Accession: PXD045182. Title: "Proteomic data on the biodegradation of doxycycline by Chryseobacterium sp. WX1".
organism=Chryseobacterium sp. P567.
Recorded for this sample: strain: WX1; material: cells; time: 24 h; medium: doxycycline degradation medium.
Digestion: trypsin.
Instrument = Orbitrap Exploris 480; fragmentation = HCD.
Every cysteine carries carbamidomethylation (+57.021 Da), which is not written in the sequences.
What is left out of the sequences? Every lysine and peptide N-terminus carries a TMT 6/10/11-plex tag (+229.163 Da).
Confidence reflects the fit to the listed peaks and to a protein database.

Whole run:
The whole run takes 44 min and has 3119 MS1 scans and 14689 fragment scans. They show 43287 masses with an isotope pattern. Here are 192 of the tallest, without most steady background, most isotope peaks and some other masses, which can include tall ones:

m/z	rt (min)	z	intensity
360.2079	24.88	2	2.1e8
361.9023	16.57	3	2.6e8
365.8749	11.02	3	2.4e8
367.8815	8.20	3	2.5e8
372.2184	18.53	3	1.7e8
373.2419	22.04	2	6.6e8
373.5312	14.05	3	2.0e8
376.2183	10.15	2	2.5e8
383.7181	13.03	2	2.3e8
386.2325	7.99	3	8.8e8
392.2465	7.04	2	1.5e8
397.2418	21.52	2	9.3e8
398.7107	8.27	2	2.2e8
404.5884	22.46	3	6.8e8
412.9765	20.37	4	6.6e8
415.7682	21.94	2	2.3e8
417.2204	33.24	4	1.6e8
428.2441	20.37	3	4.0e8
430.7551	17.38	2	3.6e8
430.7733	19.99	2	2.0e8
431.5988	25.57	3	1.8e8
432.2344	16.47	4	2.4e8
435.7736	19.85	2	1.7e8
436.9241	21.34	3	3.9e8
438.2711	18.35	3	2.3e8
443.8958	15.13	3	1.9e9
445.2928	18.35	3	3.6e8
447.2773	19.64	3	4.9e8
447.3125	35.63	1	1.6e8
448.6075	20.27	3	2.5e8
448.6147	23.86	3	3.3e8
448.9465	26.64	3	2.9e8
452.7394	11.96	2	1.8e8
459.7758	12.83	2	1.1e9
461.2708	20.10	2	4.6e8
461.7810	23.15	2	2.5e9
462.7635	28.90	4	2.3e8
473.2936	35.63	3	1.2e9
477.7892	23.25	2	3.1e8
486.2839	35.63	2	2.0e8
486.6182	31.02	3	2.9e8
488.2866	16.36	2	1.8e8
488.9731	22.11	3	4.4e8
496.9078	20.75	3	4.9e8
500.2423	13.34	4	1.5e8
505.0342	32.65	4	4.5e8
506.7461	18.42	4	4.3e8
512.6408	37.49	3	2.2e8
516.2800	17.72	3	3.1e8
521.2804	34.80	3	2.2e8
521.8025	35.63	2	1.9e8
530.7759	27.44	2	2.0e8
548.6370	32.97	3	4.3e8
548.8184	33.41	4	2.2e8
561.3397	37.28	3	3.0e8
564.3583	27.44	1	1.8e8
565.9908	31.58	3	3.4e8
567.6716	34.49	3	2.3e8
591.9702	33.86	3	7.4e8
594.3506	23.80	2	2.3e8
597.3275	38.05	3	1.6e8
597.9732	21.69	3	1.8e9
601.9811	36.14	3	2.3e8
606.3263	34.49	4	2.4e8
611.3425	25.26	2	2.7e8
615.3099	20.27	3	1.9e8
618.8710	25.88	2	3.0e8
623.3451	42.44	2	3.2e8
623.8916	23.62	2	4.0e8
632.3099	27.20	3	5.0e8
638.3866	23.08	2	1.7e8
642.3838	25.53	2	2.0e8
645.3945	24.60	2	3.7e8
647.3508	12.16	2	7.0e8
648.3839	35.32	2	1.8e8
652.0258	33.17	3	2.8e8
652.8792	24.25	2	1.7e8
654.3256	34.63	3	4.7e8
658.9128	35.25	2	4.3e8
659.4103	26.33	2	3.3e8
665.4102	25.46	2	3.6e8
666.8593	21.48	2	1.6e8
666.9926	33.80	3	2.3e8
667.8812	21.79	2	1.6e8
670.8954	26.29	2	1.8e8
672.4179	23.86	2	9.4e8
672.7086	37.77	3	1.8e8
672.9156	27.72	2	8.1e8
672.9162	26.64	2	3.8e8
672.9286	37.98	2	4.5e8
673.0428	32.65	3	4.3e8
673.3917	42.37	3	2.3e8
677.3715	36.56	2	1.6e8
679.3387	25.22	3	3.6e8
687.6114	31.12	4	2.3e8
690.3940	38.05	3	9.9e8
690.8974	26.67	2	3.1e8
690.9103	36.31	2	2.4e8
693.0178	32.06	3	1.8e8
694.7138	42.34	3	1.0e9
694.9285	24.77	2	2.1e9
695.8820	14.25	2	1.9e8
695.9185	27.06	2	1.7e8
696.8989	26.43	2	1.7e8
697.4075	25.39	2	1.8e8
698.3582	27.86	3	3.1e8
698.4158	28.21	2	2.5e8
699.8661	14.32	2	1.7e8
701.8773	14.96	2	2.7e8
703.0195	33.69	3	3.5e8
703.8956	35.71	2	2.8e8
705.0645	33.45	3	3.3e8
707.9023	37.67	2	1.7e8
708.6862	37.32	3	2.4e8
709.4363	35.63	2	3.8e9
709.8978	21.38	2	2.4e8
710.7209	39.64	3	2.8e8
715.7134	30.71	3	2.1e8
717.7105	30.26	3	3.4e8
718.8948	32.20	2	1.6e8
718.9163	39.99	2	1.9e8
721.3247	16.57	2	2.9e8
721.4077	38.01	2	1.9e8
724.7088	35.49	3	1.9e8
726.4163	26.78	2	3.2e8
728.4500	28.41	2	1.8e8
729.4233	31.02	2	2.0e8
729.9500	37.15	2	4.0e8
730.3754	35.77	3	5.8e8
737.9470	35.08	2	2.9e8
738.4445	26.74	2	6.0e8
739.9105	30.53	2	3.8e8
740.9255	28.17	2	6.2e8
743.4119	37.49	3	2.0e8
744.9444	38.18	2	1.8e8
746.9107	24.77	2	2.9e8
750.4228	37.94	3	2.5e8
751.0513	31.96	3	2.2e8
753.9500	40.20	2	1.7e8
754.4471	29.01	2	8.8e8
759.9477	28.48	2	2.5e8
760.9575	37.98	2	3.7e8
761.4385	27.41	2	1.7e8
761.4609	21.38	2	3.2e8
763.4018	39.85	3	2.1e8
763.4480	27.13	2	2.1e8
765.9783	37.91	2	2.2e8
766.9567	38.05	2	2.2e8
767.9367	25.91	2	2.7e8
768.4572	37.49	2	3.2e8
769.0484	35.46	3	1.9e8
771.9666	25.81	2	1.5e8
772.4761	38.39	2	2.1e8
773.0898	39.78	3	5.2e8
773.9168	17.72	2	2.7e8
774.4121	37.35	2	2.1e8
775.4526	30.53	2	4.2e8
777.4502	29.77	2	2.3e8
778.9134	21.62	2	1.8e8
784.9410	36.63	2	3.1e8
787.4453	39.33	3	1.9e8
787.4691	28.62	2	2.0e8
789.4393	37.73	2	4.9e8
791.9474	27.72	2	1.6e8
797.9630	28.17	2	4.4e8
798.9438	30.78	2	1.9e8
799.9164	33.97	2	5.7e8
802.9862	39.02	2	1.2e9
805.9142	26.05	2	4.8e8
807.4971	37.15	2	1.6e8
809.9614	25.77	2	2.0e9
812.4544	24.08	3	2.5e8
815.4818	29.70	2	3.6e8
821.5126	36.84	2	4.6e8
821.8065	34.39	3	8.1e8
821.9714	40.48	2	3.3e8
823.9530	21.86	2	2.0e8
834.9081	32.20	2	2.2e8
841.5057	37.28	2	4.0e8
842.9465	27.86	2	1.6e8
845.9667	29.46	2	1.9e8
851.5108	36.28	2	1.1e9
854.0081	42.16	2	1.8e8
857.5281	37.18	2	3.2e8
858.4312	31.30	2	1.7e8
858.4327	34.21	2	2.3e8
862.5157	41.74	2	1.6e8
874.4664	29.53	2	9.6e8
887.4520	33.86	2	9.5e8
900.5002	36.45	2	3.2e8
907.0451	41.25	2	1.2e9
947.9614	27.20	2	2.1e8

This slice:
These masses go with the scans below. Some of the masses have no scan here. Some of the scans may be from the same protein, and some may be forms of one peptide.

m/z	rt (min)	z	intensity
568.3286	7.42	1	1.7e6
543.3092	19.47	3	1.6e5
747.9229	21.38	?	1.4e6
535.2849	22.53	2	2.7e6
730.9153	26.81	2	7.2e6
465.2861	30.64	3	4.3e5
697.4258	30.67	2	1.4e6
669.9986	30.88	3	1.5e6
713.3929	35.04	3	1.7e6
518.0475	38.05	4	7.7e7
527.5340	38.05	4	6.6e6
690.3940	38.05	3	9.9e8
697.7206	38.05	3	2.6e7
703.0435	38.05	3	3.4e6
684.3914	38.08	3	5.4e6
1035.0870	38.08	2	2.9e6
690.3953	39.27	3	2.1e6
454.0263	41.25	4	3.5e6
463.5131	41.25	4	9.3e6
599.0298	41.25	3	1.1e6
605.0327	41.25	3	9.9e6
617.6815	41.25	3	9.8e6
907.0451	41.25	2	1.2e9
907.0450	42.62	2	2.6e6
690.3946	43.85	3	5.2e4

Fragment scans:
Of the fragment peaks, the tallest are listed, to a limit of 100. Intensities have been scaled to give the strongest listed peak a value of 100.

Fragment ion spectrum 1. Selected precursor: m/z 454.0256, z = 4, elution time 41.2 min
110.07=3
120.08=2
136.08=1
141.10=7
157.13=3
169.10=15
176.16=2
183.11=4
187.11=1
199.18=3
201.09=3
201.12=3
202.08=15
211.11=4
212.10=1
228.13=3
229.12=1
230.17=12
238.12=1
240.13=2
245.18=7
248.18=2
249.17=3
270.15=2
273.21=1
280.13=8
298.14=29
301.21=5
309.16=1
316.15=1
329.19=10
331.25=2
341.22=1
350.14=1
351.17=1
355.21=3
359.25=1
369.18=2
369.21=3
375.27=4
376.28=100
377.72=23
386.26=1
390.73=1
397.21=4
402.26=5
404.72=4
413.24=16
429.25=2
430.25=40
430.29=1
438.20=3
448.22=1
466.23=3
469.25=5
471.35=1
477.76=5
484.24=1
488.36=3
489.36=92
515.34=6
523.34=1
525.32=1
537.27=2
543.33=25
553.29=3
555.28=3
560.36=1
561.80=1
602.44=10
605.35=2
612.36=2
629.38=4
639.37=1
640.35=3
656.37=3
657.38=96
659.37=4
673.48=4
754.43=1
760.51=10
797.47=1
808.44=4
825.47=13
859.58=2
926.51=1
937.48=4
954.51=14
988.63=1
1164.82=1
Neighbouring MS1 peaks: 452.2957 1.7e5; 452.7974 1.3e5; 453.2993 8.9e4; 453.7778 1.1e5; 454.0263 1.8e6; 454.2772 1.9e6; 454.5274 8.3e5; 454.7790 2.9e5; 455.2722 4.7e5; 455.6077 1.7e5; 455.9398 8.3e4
Sequences that fit:
* AEINPAEVSAILK (prob. 99%)
Protein: ATP synthase subunit alpha (atpA, A0A411DI82, Chryseobacterium indologenes)
Marked peaks: 376.28 y(1), 657.38 b(4), 489.36 y(2), 430.25 b(2), 298.14 int PAE, 543.33 b(3), 169.10 int PA, 954.51 b(7), 825.47 b(6), 230.17 intact tag, 602.44 y(3), 760.51 y(5), 280.13 int PAE-H2O, 245.18 y(2)²⁺, 141.10 int PA-CO, 515.34 a(3), 402.26 a(2), 301.21 b(1), 673.48 y(4), 397.21 int PAEV, 211.11 int EV-H2O, 937.48 b(7)-NH3, 629.38 a(4), 808.44 b(6)-NH3, 201.09 int AE, 228.13 int IN, 640.35 b(4)-NH3, 201.12 int EV-CO, 555.28 int PAEVSA, 859.58 y(6), 988.63 y(7), 484.24 int PAEVS, 754.43 b(5), 797.47 a(6), 187.11 int VS, 229.12 int EV, 359.25 y(1)-NH3, 316.15 int EVS, 639.37 b(4)-H2O, 525.32 b(3)-H2O, 273.21 a(1), 212.10 int NP, 926.51 a(7), 471.35 y(2)-H2O

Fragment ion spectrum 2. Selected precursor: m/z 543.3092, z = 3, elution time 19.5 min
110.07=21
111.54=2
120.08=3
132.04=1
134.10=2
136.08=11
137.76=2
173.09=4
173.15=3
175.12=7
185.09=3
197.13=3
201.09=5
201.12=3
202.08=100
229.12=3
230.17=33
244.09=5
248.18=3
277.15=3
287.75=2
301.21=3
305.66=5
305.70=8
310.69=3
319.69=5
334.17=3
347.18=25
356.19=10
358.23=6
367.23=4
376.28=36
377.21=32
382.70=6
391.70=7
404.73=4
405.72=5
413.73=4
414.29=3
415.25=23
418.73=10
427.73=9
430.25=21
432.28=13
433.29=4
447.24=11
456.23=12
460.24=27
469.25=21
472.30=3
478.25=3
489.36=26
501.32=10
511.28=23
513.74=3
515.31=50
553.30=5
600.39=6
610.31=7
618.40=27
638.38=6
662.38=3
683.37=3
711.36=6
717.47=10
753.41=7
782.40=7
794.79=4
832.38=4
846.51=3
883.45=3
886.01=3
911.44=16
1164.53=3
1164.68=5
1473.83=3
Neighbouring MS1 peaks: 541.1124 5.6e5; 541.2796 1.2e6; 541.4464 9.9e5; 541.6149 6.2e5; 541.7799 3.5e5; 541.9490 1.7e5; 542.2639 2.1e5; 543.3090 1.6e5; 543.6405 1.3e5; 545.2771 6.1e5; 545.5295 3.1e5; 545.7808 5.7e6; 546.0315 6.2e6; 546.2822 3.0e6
Sequences that fit:
* HGEGTAEVEIK (prob. 99%)
Protein: Peptidase T (pepT, A0A411DRV4, Chryseobacterium indologenes)
Marked peaks: 376.28 y(1), 230.17 intact tag, 618.40 y(3), 489.36 y(2), 347.18 b(5)-H2O²⁺, 415.25 y(5)-NH3²⁺, 110.07 imm. H, 911.44 b(7), 456.23 b(7)²⁺, 356.19 b(5)²⁺, 717.47 y(4), 782.40 b(6), 391.70 b(6)²⁺, 610.31 b(4), 382.70 b(6)-H2O²⁺, 600.39 y(3)-H2O, 711.36 b(5), 244.09 int GEG, 305.66 b(4)²⁺, 553.30 b(3), 367.23 b(1), 846.51 y(5), 277.15 b(3)²⁺, 883.45 a(7), 683.37 a(5)

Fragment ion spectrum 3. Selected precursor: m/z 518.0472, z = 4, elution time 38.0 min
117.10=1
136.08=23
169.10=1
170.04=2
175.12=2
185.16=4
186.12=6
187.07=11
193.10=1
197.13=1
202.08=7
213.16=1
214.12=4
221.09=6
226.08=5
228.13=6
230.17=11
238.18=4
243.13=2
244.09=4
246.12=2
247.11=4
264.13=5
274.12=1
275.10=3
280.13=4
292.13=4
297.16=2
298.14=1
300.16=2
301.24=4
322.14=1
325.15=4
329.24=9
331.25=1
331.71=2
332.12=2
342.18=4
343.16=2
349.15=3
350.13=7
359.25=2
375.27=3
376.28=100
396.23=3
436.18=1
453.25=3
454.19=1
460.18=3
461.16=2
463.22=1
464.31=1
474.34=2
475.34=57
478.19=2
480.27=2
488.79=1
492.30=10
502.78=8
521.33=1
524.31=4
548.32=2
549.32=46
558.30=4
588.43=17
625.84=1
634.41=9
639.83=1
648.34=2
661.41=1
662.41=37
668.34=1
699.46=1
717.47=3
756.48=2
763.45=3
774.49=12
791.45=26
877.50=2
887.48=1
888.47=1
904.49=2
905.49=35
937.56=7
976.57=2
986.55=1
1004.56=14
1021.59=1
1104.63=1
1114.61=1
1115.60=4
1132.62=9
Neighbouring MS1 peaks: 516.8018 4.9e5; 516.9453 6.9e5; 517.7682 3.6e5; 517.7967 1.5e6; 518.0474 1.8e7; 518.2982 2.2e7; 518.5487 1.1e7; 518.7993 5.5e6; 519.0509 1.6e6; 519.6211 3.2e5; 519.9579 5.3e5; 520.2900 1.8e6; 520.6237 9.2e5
Sequences that fit:
* VYGLENVQYGELVK (prob. 99%)
Protein: ATP synthase subunit alpha (atpA, A0A411DI82, Chryseobacterium indologenes)
Marked peaks: 376.28 y(1), 475.34 y(2), 549.32 b(3), 662.41 b(4), 905.49 b(6), 791.45 b(5), 136.08 imm. Y, 588.43 y(3), 1004.56 b(7), 774.49 y(5), 230.17 intact tag, 187.07 int GE, 492.30 b(2), 329.24 b(1), 1132.62 b(8), 634.41 a(4), 937.56 y(6), 350.13 int YGE, 221.09 int YG, 186.12 int NV-CO, 228.13 int VQ, 226.08 int EN-H2O, 264.13 int QY-CO, 185.16 int LV-CO, 325.15 int ENV-H2O, 244.09 int EN, 524.31 y(7)-H2O²⁺, 342.18 int NVQ, 238.18 y(2)²⁺, 301.24 a(1), 292.13 int QY, 1115.60 b(8)-NH3, 214.12 int NV, 717.47 y(4), 349.15 int QYG, 763.45 a(5), 976.57 a(7), 877.50 a(6), 300.16 int GLE, 359.25 y(1)-NH3, 478.19 int QYGE, 243.13 int LE, 343.16 int ENV, 332.12 int YGE-H2O, 756.48 y(5)-H2O, 888.47 b(6)-NH3, 213.16 int LV, 887.48 b(6)-H2O, 193.10 int YG-CO, 521.33 a(3), 1104.63 a(8), 464.31 a(2), 463.22 int YGLE, 986.55 b(7)-H2O, 1114.61 b(8)-H2O, 699.46 y(4)-H2O

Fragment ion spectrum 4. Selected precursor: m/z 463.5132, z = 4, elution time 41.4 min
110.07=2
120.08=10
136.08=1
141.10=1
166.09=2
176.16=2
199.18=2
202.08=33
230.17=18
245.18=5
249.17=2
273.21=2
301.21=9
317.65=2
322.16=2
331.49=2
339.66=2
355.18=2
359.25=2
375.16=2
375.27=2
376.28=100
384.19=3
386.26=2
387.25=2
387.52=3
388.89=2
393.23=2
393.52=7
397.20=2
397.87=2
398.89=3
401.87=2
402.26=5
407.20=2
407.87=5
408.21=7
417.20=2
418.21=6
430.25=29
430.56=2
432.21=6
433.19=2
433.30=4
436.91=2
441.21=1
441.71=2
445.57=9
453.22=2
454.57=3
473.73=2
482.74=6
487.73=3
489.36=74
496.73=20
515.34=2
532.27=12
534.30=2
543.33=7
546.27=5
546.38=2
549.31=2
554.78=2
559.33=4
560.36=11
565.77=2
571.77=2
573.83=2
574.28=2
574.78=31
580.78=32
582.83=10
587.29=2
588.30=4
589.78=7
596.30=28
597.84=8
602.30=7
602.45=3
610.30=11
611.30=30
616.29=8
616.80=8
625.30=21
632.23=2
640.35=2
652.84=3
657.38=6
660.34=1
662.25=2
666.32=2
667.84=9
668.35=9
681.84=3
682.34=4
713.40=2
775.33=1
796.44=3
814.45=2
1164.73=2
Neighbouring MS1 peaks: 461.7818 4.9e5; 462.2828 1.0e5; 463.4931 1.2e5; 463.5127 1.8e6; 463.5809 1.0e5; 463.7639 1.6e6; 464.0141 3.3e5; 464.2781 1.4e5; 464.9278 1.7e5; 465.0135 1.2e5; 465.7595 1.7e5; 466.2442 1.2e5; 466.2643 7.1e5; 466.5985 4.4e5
Against scan 1, the neutral mass is about 37.95 Da heavier. The peaks in common include that scan's b(1), b(2), b(3), b(4), y(1), y(2), y(2)²⁺ and y(3).
Sequences that fit:
* AEINPAEVSAILK + a calcium ion in place of two protons (+37.947 Da) (site open) (prob. 90%)
Protein: ATP synthase subunit alpha (atpA, A0A411DI82, Chryseobacterium indologenes)
Marked peaks: 376.28 y(1), 489.36 y(2), 430.25 b(2), 230.17 intact tag, 301.21 b(1), 597.84 y(9)²⁺, 543.33 b(3), 657.38 b(4), 245.18 y(2)²⁺, 402.26 a(2), 602.45 y(3), 549.31 y(8)²⁺, 359.25 y(1)-NH3, 273.21 a(1), 640.35 b(4)-NH3, 515.34 a(3)

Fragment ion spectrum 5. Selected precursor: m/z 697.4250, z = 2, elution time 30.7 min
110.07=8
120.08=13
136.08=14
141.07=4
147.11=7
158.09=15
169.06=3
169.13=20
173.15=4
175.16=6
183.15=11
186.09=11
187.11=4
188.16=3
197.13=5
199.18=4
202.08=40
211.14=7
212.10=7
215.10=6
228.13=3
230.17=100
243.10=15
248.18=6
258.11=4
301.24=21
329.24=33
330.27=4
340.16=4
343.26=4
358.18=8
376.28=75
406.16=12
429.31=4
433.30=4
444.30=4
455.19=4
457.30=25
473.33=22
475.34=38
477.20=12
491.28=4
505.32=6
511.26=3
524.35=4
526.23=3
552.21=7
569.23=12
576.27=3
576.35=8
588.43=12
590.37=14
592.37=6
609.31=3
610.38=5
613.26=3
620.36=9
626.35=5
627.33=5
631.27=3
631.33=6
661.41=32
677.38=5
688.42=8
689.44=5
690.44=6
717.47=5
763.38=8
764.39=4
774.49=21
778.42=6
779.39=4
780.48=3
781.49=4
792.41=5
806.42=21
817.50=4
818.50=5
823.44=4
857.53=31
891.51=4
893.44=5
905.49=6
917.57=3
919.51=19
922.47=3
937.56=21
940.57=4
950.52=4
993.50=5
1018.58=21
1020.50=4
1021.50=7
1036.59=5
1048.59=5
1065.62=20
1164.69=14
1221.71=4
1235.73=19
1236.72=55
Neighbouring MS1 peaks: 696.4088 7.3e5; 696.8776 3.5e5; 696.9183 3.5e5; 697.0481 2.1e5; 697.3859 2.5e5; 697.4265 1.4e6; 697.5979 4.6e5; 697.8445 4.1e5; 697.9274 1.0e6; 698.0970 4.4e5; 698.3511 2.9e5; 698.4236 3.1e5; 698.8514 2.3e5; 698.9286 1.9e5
Against scan 3, the neutral mass is about 675.32 Da lighter. The peaks in common include scan 3's b(1), y(1), y(2), y(3), y(4), y(5) and y(6). Moved by the same mass: scan 3's b(8) to 457.30 (b(2) here).
Sequences that fit:
* VQYGELVK (prob. 99%)
Protein: ATP synthase subunit alpha (atpA, A0A411DI82, Chryseobacterium indologenes)
Marked peaks: 230.17 intact tag, 376.28 y(1), 475.34 y(2), 329.24 b(1), 457.30 b(2), 774.49 y(5), 1018.58 b(7), 301.24 a(1), 806.42 b(5), 937.56 y(6), 1065.62 y(7), 919.51 b(6), 136.08 imm. Y, 588.43 y(3), 620.36 b(3), 688.42 p-H2O²⁺, 592.37 a(3), 1048.59 y(7)-NH3, 677.38 b(4), 717.47 y(4), 891.51 a(6), 429.31 a(2)

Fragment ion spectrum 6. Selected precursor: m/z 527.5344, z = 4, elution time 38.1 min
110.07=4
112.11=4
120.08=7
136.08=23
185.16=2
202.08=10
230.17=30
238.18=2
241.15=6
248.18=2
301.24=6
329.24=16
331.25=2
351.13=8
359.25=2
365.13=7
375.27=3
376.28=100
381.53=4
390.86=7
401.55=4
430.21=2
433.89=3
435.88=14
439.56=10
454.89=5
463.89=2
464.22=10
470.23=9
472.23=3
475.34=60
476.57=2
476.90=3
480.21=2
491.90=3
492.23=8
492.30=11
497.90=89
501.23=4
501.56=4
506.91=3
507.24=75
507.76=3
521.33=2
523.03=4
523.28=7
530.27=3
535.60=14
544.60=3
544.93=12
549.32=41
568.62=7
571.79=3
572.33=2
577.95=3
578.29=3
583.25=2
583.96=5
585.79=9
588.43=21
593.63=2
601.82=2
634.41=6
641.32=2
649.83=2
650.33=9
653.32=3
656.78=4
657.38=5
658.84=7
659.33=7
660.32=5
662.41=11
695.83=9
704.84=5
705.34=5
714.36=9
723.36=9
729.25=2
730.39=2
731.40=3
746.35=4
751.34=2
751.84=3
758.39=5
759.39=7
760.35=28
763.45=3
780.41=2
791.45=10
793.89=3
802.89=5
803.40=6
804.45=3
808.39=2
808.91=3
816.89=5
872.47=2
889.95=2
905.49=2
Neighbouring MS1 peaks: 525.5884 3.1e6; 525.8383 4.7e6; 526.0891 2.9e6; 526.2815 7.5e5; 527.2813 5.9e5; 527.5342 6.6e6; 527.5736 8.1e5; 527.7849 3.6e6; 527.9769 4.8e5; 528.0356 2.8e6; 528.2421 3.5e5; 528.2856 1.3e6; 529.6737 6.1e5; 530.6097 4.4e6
Relative to scan 3, this peptide measures about 37.95 Da heavier. Recurring here: that scan's b(3), b(4), b(5), b(6), y(1), y(2), y(2)²⁺ and y(3).
Sequences that fit:
* VYGLENVQYGELVK + a calcium ion in place of two protons (+37.947 Da) (site open) (prob. 90%)
Protein: ATP synthase subunit alpha (atpA, A0A411DI82, Chryseobacterium indologenes)
Marked peaks: 376.28 y(1), 475.34 y(2), 549.32 b(3), 230.17 intact tag, 136.08 imm. Y, 588.43 y(3), 329.24 b(1), 492.30 b(2), 662.41 b(4), 791.45 b(5), 723.36 y(10)²⁺, 650.33 y(9)-NH3²⁺, 714.36 y(10)-H2O²⁺, 523.28 p-NH3⁴⁺, 658.84 y(9)²⁺, 301.24 a(1), 634.41 a(4), 523.03 p-H2O⁴⁺, 763.45 a(5), 905.49 b(6), 601.82 y(8)²⁺, 649.83 y(9)-H2O²⁺, 359.25 y(1)-NH3, 889.95 y(13)²⁺, 238.18 y(2)²⁺, 521.33 a(3)

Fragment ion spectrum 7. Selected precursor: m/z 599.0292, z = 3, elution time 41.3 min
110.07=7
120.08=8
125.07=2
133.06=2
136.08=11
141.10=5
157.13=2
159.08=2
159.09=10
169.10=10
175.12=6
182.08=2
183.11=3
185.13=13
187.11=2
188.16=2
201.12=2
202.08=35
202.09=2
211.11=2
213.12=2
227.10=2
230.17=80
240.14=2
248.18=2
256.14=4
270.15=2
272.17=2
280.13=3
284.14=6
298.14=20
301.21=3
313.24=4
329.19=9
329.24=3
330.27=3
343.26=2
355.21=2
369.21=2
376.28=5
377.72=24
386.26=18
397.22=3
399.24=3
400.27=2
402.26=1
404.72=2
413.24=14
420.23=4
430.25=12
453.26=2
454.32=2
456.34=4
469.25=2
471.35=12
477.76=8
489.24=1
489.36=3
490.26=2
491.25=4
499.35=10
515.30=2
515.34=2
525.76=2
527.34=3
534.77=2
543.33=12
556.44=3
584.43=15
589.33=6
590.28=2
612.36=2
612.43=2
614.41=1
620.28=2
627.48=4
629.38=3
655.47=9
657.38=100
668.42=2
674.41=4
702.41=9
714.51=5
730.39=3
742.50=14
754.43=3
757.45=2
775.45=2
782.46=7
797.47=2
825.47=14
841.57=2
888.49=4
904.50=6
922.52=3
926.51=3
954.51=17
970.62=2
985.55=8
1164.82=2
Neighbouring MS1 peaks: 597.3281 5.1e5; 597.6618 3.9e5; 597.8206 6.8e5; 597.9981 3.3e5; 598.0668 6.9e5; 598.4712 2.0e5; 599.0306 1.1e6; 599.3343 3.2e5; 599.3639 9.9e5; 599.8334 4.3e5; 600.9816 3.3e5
Sequences that fit: none found

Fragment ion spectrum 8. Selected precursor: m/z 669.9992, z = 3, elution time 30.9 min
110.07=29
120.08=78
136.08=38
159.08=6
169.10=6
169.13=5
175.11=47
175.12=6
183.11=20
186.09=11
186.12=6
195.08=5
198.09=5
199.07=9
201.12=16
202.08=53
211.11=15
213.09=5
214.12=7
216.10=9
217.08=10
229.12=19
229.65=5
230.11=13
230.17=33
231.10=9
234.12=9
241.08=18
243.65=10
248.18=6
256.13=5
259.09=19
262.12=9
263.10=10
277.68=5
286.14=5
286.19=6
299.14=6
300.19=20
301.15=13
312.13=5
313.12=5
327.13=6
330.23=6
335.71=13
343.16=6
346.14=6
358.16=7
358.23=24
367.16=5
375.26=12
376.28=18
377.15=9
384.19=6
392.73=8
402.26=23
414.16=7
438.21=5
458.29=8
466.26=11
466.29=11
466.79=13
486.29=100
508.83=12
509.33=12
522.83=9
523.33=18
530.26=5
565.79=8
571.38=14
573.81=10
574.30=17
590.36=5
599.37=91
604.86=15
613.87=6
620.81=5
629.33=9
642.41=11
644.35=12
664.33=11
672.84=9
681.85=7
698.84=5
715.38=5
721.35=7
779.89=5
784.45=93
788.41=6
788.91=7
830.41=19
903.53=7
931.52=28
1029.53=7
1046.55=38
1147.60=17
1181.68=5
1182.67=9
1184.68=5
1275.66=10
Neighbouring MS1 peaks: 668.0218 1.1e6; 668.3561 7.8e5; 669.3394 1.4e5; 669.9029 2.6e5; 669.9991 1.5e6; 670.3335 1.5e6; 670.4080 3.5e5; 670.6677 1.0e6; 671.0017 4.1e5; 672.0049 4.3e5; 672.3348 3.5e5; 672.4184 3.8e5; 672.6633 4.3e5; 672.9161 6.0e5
Sequences that fit:
* QQLANFDTQSNVEEVG (prob. 99%)
Protein: ATP synthase subunit alpha (atpA, A0A411DI82, Chryseobacterium indologenes)
Marked peaks: 486.29 b(2), 784.45 b(5), 599.37 b(3), 120.08 imm. F, 175.11 y(2), 1046.55 b(7), 230.17 intact tag, 931.52 b(6), 358.23 b(1), 1147.60 b(8), 571.38 a(3), 301.15 int SNV, 1275.66 b(9), 377.15 int NFD, 458.29 a(2), 358.16 int VEE, 903.53 a(6), 1029.53 b(7)-NH3, 330.23 a(1), 343.16 int NVE, 286.14 y(3)-H2O

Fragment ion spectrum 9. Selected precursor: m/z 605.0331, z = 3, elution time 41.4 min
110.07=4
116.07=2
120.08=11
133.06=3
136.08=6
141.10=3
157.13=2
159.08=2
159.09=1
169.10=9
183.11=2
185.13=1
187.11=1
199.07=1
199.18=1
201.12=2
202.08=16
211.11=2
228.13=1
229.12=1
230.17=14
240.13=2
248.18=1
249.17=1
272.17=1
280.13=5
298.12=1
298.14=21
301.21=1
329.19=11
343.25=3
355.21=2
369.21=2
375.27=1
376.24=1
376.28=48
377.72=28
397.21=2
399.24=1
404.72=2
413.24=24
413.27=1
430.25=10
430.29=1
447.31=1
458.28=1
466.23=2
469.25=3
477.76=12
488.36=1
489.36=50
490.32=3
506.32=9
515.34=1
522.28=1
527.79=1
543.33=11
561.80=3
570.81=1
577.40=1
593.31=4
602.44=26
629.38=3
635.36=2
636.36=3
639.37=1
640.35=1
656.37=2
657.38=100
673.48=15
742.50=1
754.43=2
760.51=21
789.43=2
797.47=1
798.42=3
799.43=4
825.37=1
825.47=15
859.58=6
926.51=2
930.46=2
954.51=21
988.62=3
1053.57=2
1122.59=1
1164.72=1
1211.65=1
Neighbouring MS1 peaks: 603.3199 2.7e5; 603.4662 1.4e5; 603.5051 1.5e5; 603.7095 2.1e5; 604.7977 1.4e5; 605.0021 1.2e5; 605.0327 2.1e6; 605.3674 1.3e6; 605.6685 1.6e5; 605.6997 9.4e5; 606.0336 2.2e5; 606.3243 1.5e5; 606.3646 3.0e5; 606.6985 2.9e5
Same neutral mass as scan 1, at another charge and at about the same time. Recurring here: that scan's b(7), y(1), y(2), y(3), y(4), y(5), y(6) and y(7).
Sequences that fit:
* AEINPAEVSAILK (prob. 99%)
Protein: ATP synthase subunit alpha (atpA, A0A411DI82, Chryseobacterium indologenes)
Marked peaks: 657.38 b(4), 489.36 y(2), 376.28 y(1), 602.44 y(3), 760.51 y(5), 298.14 int PAE, 954.51 b(7), 825.47 b(6), 673.48 y(4), 230.17 intact tag, 543.33 b(3), 430.25 b(2), 169.10 int PA, 859.58 y(6), 280.13 int PAE-H2O, 988.62 y(7), 141.10 int PA-CO, 629.38 a(4), 157.13 int AI-CO, 211.11 int EV-H2O, 926.51 a(7), 201.12 int EV-CO, 159.08 int SA, 397.21 int PAEV, 1053.57 b(8), 754.43 b(5), 797.47 a(6), 1122.59 b(9)-H2O, 1211.65 b(10), 515.34 a(3), 639.37 b(4)-H2O, 742.50 y(5)-H2O, 228.13 int IN, 187.11 int VS, 301.21 b(1), 229.12 int EV, 640.35 b(4)-NH3, 185.13 int AI

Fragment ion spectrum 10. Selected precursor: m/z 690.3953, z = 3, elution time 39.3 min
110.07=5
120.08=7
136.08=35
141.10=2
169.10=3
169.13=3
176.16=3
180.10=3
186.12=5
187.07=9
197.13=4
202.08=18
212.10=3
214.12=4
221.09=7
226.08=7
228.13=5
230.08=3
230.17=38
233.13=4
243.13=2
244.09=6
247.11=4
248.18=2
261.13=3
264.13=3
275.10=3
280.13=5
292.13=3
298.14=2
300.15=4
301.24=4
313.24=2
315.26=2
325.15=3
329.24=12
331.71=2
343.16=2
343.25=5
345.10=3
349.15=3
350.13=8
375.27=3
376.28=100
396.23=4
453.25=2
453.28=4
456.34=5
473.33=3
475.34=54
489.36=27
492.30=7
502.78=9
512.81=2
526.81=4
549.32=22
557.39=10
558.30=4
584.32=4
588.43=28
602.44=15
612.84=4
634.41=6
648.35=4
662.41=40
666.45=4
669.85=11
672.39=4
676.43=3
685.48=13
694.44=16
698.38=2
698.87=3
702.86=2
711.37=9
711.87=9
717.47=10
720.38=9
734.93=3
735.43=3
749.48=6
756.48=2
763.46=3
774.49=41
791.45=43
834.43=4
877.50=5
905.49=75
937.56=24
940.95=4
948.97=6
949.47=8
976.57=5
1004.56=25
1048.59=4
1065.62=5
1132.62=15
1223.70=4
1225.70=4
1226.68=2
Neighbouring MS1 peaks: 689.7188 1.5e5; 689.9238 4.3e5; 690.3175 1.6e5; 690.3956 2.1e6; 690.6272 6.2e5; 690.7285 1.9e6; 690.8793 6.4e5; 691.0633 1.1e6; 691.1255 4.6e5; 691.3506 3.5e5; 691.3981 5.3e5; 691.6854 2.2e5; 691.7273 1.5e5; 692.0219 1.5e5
Same neutral mass as scan 3, in a different charge state. Recurring here: scan 3's b(7), b(8), y(1), y(2), y(3), y(4), y(5) and y(6).
Sequences that fit:
* VYGLENVQYGELVK (prob. 99%)
Protein: ATP synthase subunit alpha (atpA, A0A411DI82, Chryseobacterium indologenes)
Marked peaks: 376.28 y(1), 905.49 b(6), 475.34 y(2), 791.45 b(5), 774.49 y(5), 662.41 b(4), 230.17 intact tag, 136.08 imm. Y, 588.43 y(3), 1004.56 b(7), 937.56 y(6), 549.32 b(3), 1132.62 b(8), 329.24 b(1), 717.47 y(4), 187.07 int GE, 350.13 int YGE, 226.08 int EN-H2O, 221.09 int YG, 492.30 b(2), 634.41 a(4), 244.09 int EN, 228.13 int VQ, 1065.62 y(7), 186.12 int NV-CO, 877.50 a(6), 976.57 a(7), 301.24 a(1), 1048.59 y(7)-NH3, 300.15 int GLE, 214.12 int NV, 292.13 int QY, 763.46 a(5), 264.13 int QY-CO, 349.15 int QYG, 325.15 int ENV-H2O, 343.16 int ENV, 243.13 int LE, 756.48 y(5)-H2O

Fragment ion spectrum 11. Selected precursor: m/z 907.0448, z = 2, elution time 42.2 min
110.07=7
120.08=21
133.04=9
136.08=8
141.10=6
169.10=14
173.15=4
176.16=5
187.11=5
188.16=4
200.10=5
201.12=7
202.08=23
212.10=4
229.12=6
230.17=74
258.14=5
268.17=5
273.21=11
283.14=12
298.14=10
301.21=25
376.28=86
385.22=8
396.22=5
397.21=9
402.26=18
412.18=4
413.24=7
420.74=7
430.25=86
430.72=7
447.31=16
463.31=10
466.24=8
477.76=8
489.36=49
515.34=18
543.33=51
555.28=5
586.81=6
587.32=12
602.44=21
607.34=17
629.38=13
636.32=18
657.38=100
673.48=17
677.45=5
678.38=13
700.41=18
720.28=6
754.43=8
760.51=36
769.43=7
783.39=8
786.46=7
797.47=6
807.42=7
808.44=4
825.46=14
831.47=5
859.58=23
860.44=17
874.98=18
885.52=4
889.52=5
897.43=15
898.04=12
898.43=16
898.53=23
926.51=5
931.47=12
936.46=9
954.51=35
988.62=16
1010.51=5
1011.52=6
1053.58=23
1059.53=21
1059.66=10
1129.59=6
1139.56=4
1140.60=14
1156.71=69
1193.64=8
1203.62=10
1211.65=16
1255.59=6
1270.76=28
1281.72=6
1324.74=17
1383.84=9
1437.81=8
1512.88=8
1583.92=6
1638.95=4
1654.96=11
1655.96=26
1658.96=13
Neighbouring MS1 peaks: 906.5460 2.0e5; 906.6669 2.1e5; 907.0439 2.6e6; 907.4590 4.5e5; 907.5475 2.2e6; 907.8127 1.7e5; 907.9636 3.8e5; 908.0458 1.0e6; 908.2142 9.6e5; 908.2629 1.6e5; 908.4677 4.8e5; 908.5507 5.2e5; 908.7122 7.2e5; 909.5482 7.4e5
Same neutral mass as scan 1, at another charge. The peaks in common include scan 1's b(7), y(1), y(2), y(3), y(4), y(5), y(6) and y(7).
Sequences that fit:
* AEINPAEVSAILK (prob. 99%)
Protein: ATP synthase subunit alpha (atpA, A0A411DI82, Chryseobacterium indologenes)
Marked peaks: 657.38 b(4), 430.25 b(2), 376.28 y(1), 230.17 intact tag, 1156.71 y(9), 543.33 b(3), 489.36 y(2), 760.51 y(5), 954.51 b(7), 1270.76 y(10), 301.21 b(1), 1053.58 b(8), 898.53 p-NH3²⁺, 859.58 y(6), 602.44 y(3), 402.26 a(2), 515.34 a(3), 1324.74 b(11), 673.48 y(4), 1211.65 b(10), 988.62 y(7), 825.46 b(6), 1140.60 b(9), 169.10 int PA, 629.38 a(4), 898.04 p-H2O²⁺, 283.14 int NPA, 273.21 a(1), 1059.66 y(8), 298.14 int PAE, 397.21 int PAEV, 1383.84 y(11), 1437.81 b(12), 1193.64 b(10)-H2O, 1512.88 y(12), 754.43 b(5), 201.12 int EV-CO, 141.10 int PA-CO, 229.12 int EV, 797.47 a(6), 258.14 int VSA, 396.22 int INPA, 555.28 int PAEVSA, 926.51 a(7), 187.11 int VS, 412.18 int NPAE, 212.10 int NP, 808.44 b(6)-NH3

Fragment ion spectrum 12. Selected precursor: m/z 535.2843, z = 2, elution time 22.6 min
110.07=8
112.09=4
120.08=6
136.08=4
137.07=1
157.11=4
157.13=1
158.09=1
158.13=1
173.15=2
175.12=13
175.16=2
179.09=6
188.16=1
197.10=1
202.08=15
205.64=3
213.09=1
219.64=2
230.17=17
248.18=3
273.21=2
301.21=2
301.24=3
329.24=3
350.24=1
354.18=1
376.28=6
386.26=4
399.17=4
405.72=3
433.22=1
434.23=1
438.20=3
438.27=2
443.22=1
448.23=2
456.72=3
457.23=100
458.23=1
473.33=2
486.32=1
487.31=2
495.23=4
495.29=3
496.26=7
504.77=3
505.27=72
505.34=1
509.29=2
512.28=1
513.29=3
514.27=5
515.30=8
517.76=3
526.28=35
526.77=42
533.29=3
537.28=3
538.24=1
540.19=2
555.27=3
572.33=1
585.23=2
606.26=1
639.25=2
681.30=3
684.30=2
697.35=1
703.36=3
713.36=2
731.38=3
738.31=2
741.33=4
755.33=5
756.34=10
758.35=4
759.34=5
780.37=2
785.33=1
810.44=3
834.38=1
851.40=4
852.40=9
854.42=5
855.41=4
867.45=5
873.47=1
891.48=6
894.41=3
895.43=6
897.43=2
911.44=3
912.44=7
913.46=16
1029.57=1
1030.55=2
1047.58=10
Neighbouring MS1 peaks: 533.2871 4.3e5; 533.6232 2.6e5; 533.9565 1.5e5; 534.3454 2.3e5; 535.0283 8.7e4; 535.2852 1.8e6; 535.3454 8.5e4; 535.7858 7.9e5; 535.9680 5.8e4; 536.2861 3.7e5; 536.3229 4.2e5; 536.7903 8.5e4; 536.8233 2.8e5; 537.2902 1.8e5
Sequences that fit: unassigned

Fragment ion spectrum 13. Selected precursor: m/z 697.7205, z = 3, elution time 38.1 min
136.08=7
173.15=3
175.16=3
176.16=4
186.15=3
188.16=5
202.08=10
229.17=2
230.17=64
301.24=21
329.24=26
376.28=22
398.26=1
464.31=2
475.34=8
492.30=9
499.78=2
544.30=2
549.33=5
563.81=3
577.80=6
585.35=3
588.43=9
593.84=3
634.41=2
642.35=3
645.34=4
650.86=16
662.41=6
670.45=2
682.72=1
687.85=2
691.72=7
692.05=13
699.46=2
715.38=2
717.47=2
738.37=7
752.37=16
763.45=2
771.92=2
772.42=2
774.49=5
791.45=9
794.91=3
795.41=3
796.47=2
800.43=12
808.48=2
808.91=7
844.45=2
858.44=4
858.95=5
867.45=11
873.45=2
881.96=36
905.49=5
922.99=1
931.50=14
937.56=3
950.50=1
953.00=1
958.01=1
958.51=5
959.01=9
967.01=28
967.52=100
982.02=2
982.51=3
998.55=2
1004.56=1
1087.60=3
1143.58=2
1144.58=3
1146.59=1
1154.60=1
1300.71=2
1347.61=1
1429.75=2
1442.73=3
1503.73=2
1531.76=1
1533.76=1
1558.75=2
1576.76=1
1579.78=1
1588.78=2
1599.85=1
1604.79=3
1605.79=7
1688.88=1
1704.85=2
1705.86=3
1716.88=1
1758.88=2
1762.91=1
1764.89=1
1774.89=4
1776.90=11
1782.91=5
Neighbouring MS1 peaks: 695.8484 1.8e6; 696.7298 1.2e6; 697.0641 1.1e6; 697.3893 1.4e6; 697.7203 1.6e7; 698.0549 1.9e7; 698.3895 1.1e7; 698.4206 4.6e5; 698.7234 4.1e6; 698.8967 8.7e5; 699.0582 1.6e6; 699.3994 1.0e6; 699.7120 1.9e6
Sequences that fit: no confident match

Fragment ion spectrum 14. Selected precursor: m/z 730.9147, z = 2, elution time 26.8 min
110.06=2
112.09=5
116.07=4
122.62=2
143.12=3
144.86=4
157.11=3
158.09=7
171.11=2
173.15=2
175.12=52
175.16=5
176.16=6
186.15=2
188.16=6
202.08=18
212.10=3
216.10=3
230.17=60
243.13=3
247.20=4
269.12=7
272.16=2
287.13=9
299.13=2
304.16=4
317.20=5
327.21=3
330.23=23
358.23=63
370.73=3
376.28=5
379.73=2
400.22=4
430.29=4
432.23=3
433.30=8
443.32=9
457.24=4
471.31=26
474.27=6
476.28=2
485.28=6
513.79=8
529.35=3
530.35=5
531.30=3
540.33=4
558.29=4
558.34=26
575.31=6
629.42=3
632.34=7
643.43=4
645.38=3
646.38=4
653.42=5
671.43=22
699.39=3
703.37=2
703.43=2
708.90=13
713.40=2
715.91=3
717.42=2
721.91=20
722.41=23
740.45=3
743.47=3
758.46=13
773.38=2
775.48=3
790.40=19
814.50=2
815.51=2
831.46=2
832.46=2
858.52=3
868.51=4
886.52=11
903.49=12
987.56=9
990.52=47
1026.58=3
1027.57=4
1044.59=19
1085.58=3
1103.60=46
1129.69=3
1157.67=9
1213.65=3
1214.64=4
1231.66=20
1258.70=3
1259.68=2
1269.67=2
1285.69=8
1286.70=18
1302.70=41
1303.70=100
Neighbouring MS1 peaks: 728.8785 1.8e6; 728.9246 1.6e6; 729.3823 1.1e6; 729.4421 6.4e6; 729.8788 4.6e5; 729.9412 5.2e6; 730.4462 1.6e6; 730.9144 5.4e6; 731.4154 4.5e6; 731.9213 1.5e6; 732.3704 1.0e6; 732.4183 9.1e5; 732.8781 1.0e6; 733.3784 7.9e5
Sequences that fit:
* QISISQTGLER (prob. 99%)
Protein: DUF3473 domain-containing protein (EU348_22295, A0A411DTP7, Chryseobacterium indologenes)
Marked peaks: 358.23 b(1), 230.17 intact tag, 175.12 y(1), 990.52 y(9), 1103.60 y(10), 471.31 b(2), 558.34 b(3), 330.23 a(1), 722.41 p-NH3²⁺, 671.43 b(4), 721.91 p-H2O²⁺, 1044.59 b(8), 790.40 y(7), 1286.70 b(10), 758.46 b(5), 903.49 y(8), 886.52 b(6), 987.56 b(7), 1157.67 b(9), 287.13 y(2)-NH3, 443.32 a(2), 158.09 y(1)-NH3, 474.27 y(4), 575.31 y(5), 653.42 b(4)-H2O, 530.35 a(3), 112.09 imm. R-NH3, 868.51 b(6)-H2O, 643.43 a(4), 400.22 y(3)-NH3, 558.29 y(5)-NH3, 457.24 y(4)-NH3, 540.33 b(3)-H2O, 304.16 y(2), 858.52 a(6), 1026.58 b(8)-H2O, 216.10 int SQ, 243.13 int LE, 1085.58 y(10)-H2O, 740.45 b(5)-H2O, 157.11 y(1)-H2O, 143.12 int GL-CO, 703.37 y(6), 773.38 y(7)-NH3, 171.11 int GL, 272.16 int TGL

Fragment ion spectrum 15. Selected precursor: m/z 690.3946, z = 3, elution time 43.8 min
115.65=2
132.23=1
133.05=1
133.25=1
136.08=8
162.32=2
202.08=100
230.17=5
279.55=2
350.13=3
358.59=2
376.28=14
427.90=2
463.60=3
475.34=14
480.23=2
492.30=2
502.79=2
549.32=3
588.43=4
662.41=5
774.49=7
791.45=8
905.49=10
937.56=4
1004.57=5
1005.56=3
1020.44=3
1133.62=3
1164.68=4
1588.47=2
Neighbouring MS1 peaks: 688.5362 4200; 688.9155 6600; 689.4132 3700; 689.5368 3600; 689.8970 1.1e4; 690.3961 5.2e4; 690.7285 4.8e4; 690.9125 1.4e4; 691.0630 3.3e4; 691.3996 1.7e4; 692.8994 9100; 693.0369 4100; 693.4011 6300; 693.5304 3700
The same precursor as scan 10, but 5 min later. Shared peaks include that scan's b(5), b(6), b(7), y(1), y(2), y(3), y(5) and y(6).
Sequences that fit:
* VYGLENVQYGELVK (prob. 99%)
Protein: ATP synthase subunit alpha (atpA, A0A411DI82, Chryseobacterium indologenes)
Marked peaks: 475.34 y(2), 376.28 y(1), 905.49 b(6), 136.08 imm. Y, 791.45 b(5), 774.49 y(5), 662.41 b(4), 1004.57 b(7), 230.17 intact tag, 588.43 y(3), 937.56 y(6), 1164.68 y(8), 549.32 b(3), 350.13 int YGE, 492.30 b(2)

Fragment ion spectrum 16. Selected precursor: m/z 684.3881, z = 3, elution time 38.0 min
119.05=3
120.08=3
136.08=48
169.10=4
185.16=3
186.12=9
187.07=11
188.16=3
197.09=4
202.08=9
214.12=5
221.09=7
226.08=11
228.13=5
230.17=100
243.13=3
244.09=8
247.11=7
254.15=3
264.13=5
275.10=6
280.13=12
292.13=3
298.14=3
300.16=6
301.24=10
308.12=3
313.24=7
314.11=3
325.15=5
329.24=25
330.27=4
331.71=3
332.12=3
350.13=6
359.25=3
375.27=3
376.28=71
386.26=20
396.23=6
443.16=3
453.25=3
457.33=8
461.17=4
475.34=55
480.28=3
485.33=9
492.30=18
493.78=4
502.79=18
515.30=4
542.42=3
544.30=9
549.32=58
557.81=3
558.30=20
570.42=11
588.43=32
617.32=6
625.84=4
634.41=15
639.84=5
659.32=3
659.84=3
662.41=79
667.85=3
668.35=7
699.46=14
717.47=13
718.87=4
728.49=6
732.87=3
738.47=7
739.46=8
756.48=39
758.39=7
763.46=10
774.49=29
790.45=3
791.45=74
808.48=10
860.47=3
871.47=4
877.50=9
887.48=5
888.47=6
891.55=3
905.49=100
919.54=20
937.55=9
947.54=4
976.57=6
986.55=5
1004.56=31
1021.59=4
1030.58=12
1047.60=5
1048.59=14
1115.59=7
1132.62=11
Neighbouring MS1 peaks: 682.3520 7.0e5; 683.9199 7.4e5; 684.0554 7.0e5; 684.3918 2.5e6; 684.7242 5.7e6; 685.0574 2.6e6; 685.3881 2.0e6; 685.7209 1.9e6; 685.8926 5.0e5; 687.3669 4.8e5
Sequences that fit: no peptide assigned

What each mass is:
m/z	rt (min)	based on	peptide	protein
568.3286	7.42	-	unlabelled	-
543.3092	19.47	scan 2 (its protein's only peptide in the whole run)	HGEGTAEVEIK	pepT (rests on one peptide)
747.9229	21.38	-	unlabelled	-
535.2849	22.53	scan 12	unlabelled	-
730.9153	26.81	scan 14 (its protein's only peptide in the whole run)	QISISQTGLER	DUF3473 domain-containing protein (A0A411DTP7) (rests on one peptide)
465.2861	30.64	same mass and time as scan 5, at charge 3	VQYGELVK	atpA
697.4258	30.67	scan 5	VQYGELVK	atpA
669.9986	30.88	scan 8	QQLANFDTQSNVEEVG	atpA
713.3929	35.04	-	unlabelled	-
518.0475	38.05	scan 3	VYGLENVQYGELVK	atpA
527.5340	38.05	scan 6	VYGLENVQYGELVK + a calcium ion in place of two protons (+37.947 Da) (site open)	atpA
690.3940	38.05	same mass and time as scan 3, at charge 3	VYGLENVQYGELVK	atpA
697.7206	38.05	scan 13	unlabelled	-
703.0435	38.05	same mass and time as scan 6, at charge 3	VYGLENVQYGELVK and a calcium ion in place of two protons (+37.947 Da), position not fixed by the fragments	atpA
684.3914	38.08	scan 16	unlabelled	-
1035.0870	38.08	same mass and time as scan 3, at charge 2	VYGLENVQYGELVK	atpA
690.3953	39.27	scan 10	VYGLENVQYGELVK	atpA
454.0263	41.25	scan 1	AEINPAEVSAILK	atpA
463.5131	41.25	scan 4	AEINPAEVSAILK with a calcium ion in place of two protons (+37.947 Da) (unlocalised)	atpA
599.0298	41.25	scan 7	unlabelled	-
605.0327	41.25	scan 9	AEINPAEVSAILK	atpA
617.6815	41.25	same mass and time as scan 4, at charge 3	AEINPAEVSAILK, carrying a calcium ion in place of two protons (+37.947 Da) at an undetermined site	atpA
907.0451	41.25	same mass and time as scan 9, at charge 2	AEINPAEVSAILK	atpA
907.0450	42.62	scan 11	AEINPAEVSAILK	atpA
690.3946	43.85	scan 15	VYGLENVQYGELVK	atpA

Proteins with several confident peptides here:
- Scans 1, 3, 4, 5, 6, 8, 9, 10, 11 and 15: 4 peptides of ATP synthase subunit alpha (atpA, A0A411DI82, Chryseobacterium indologenes). These scans cover residues 2-30 and 42-55 of its 525 residues.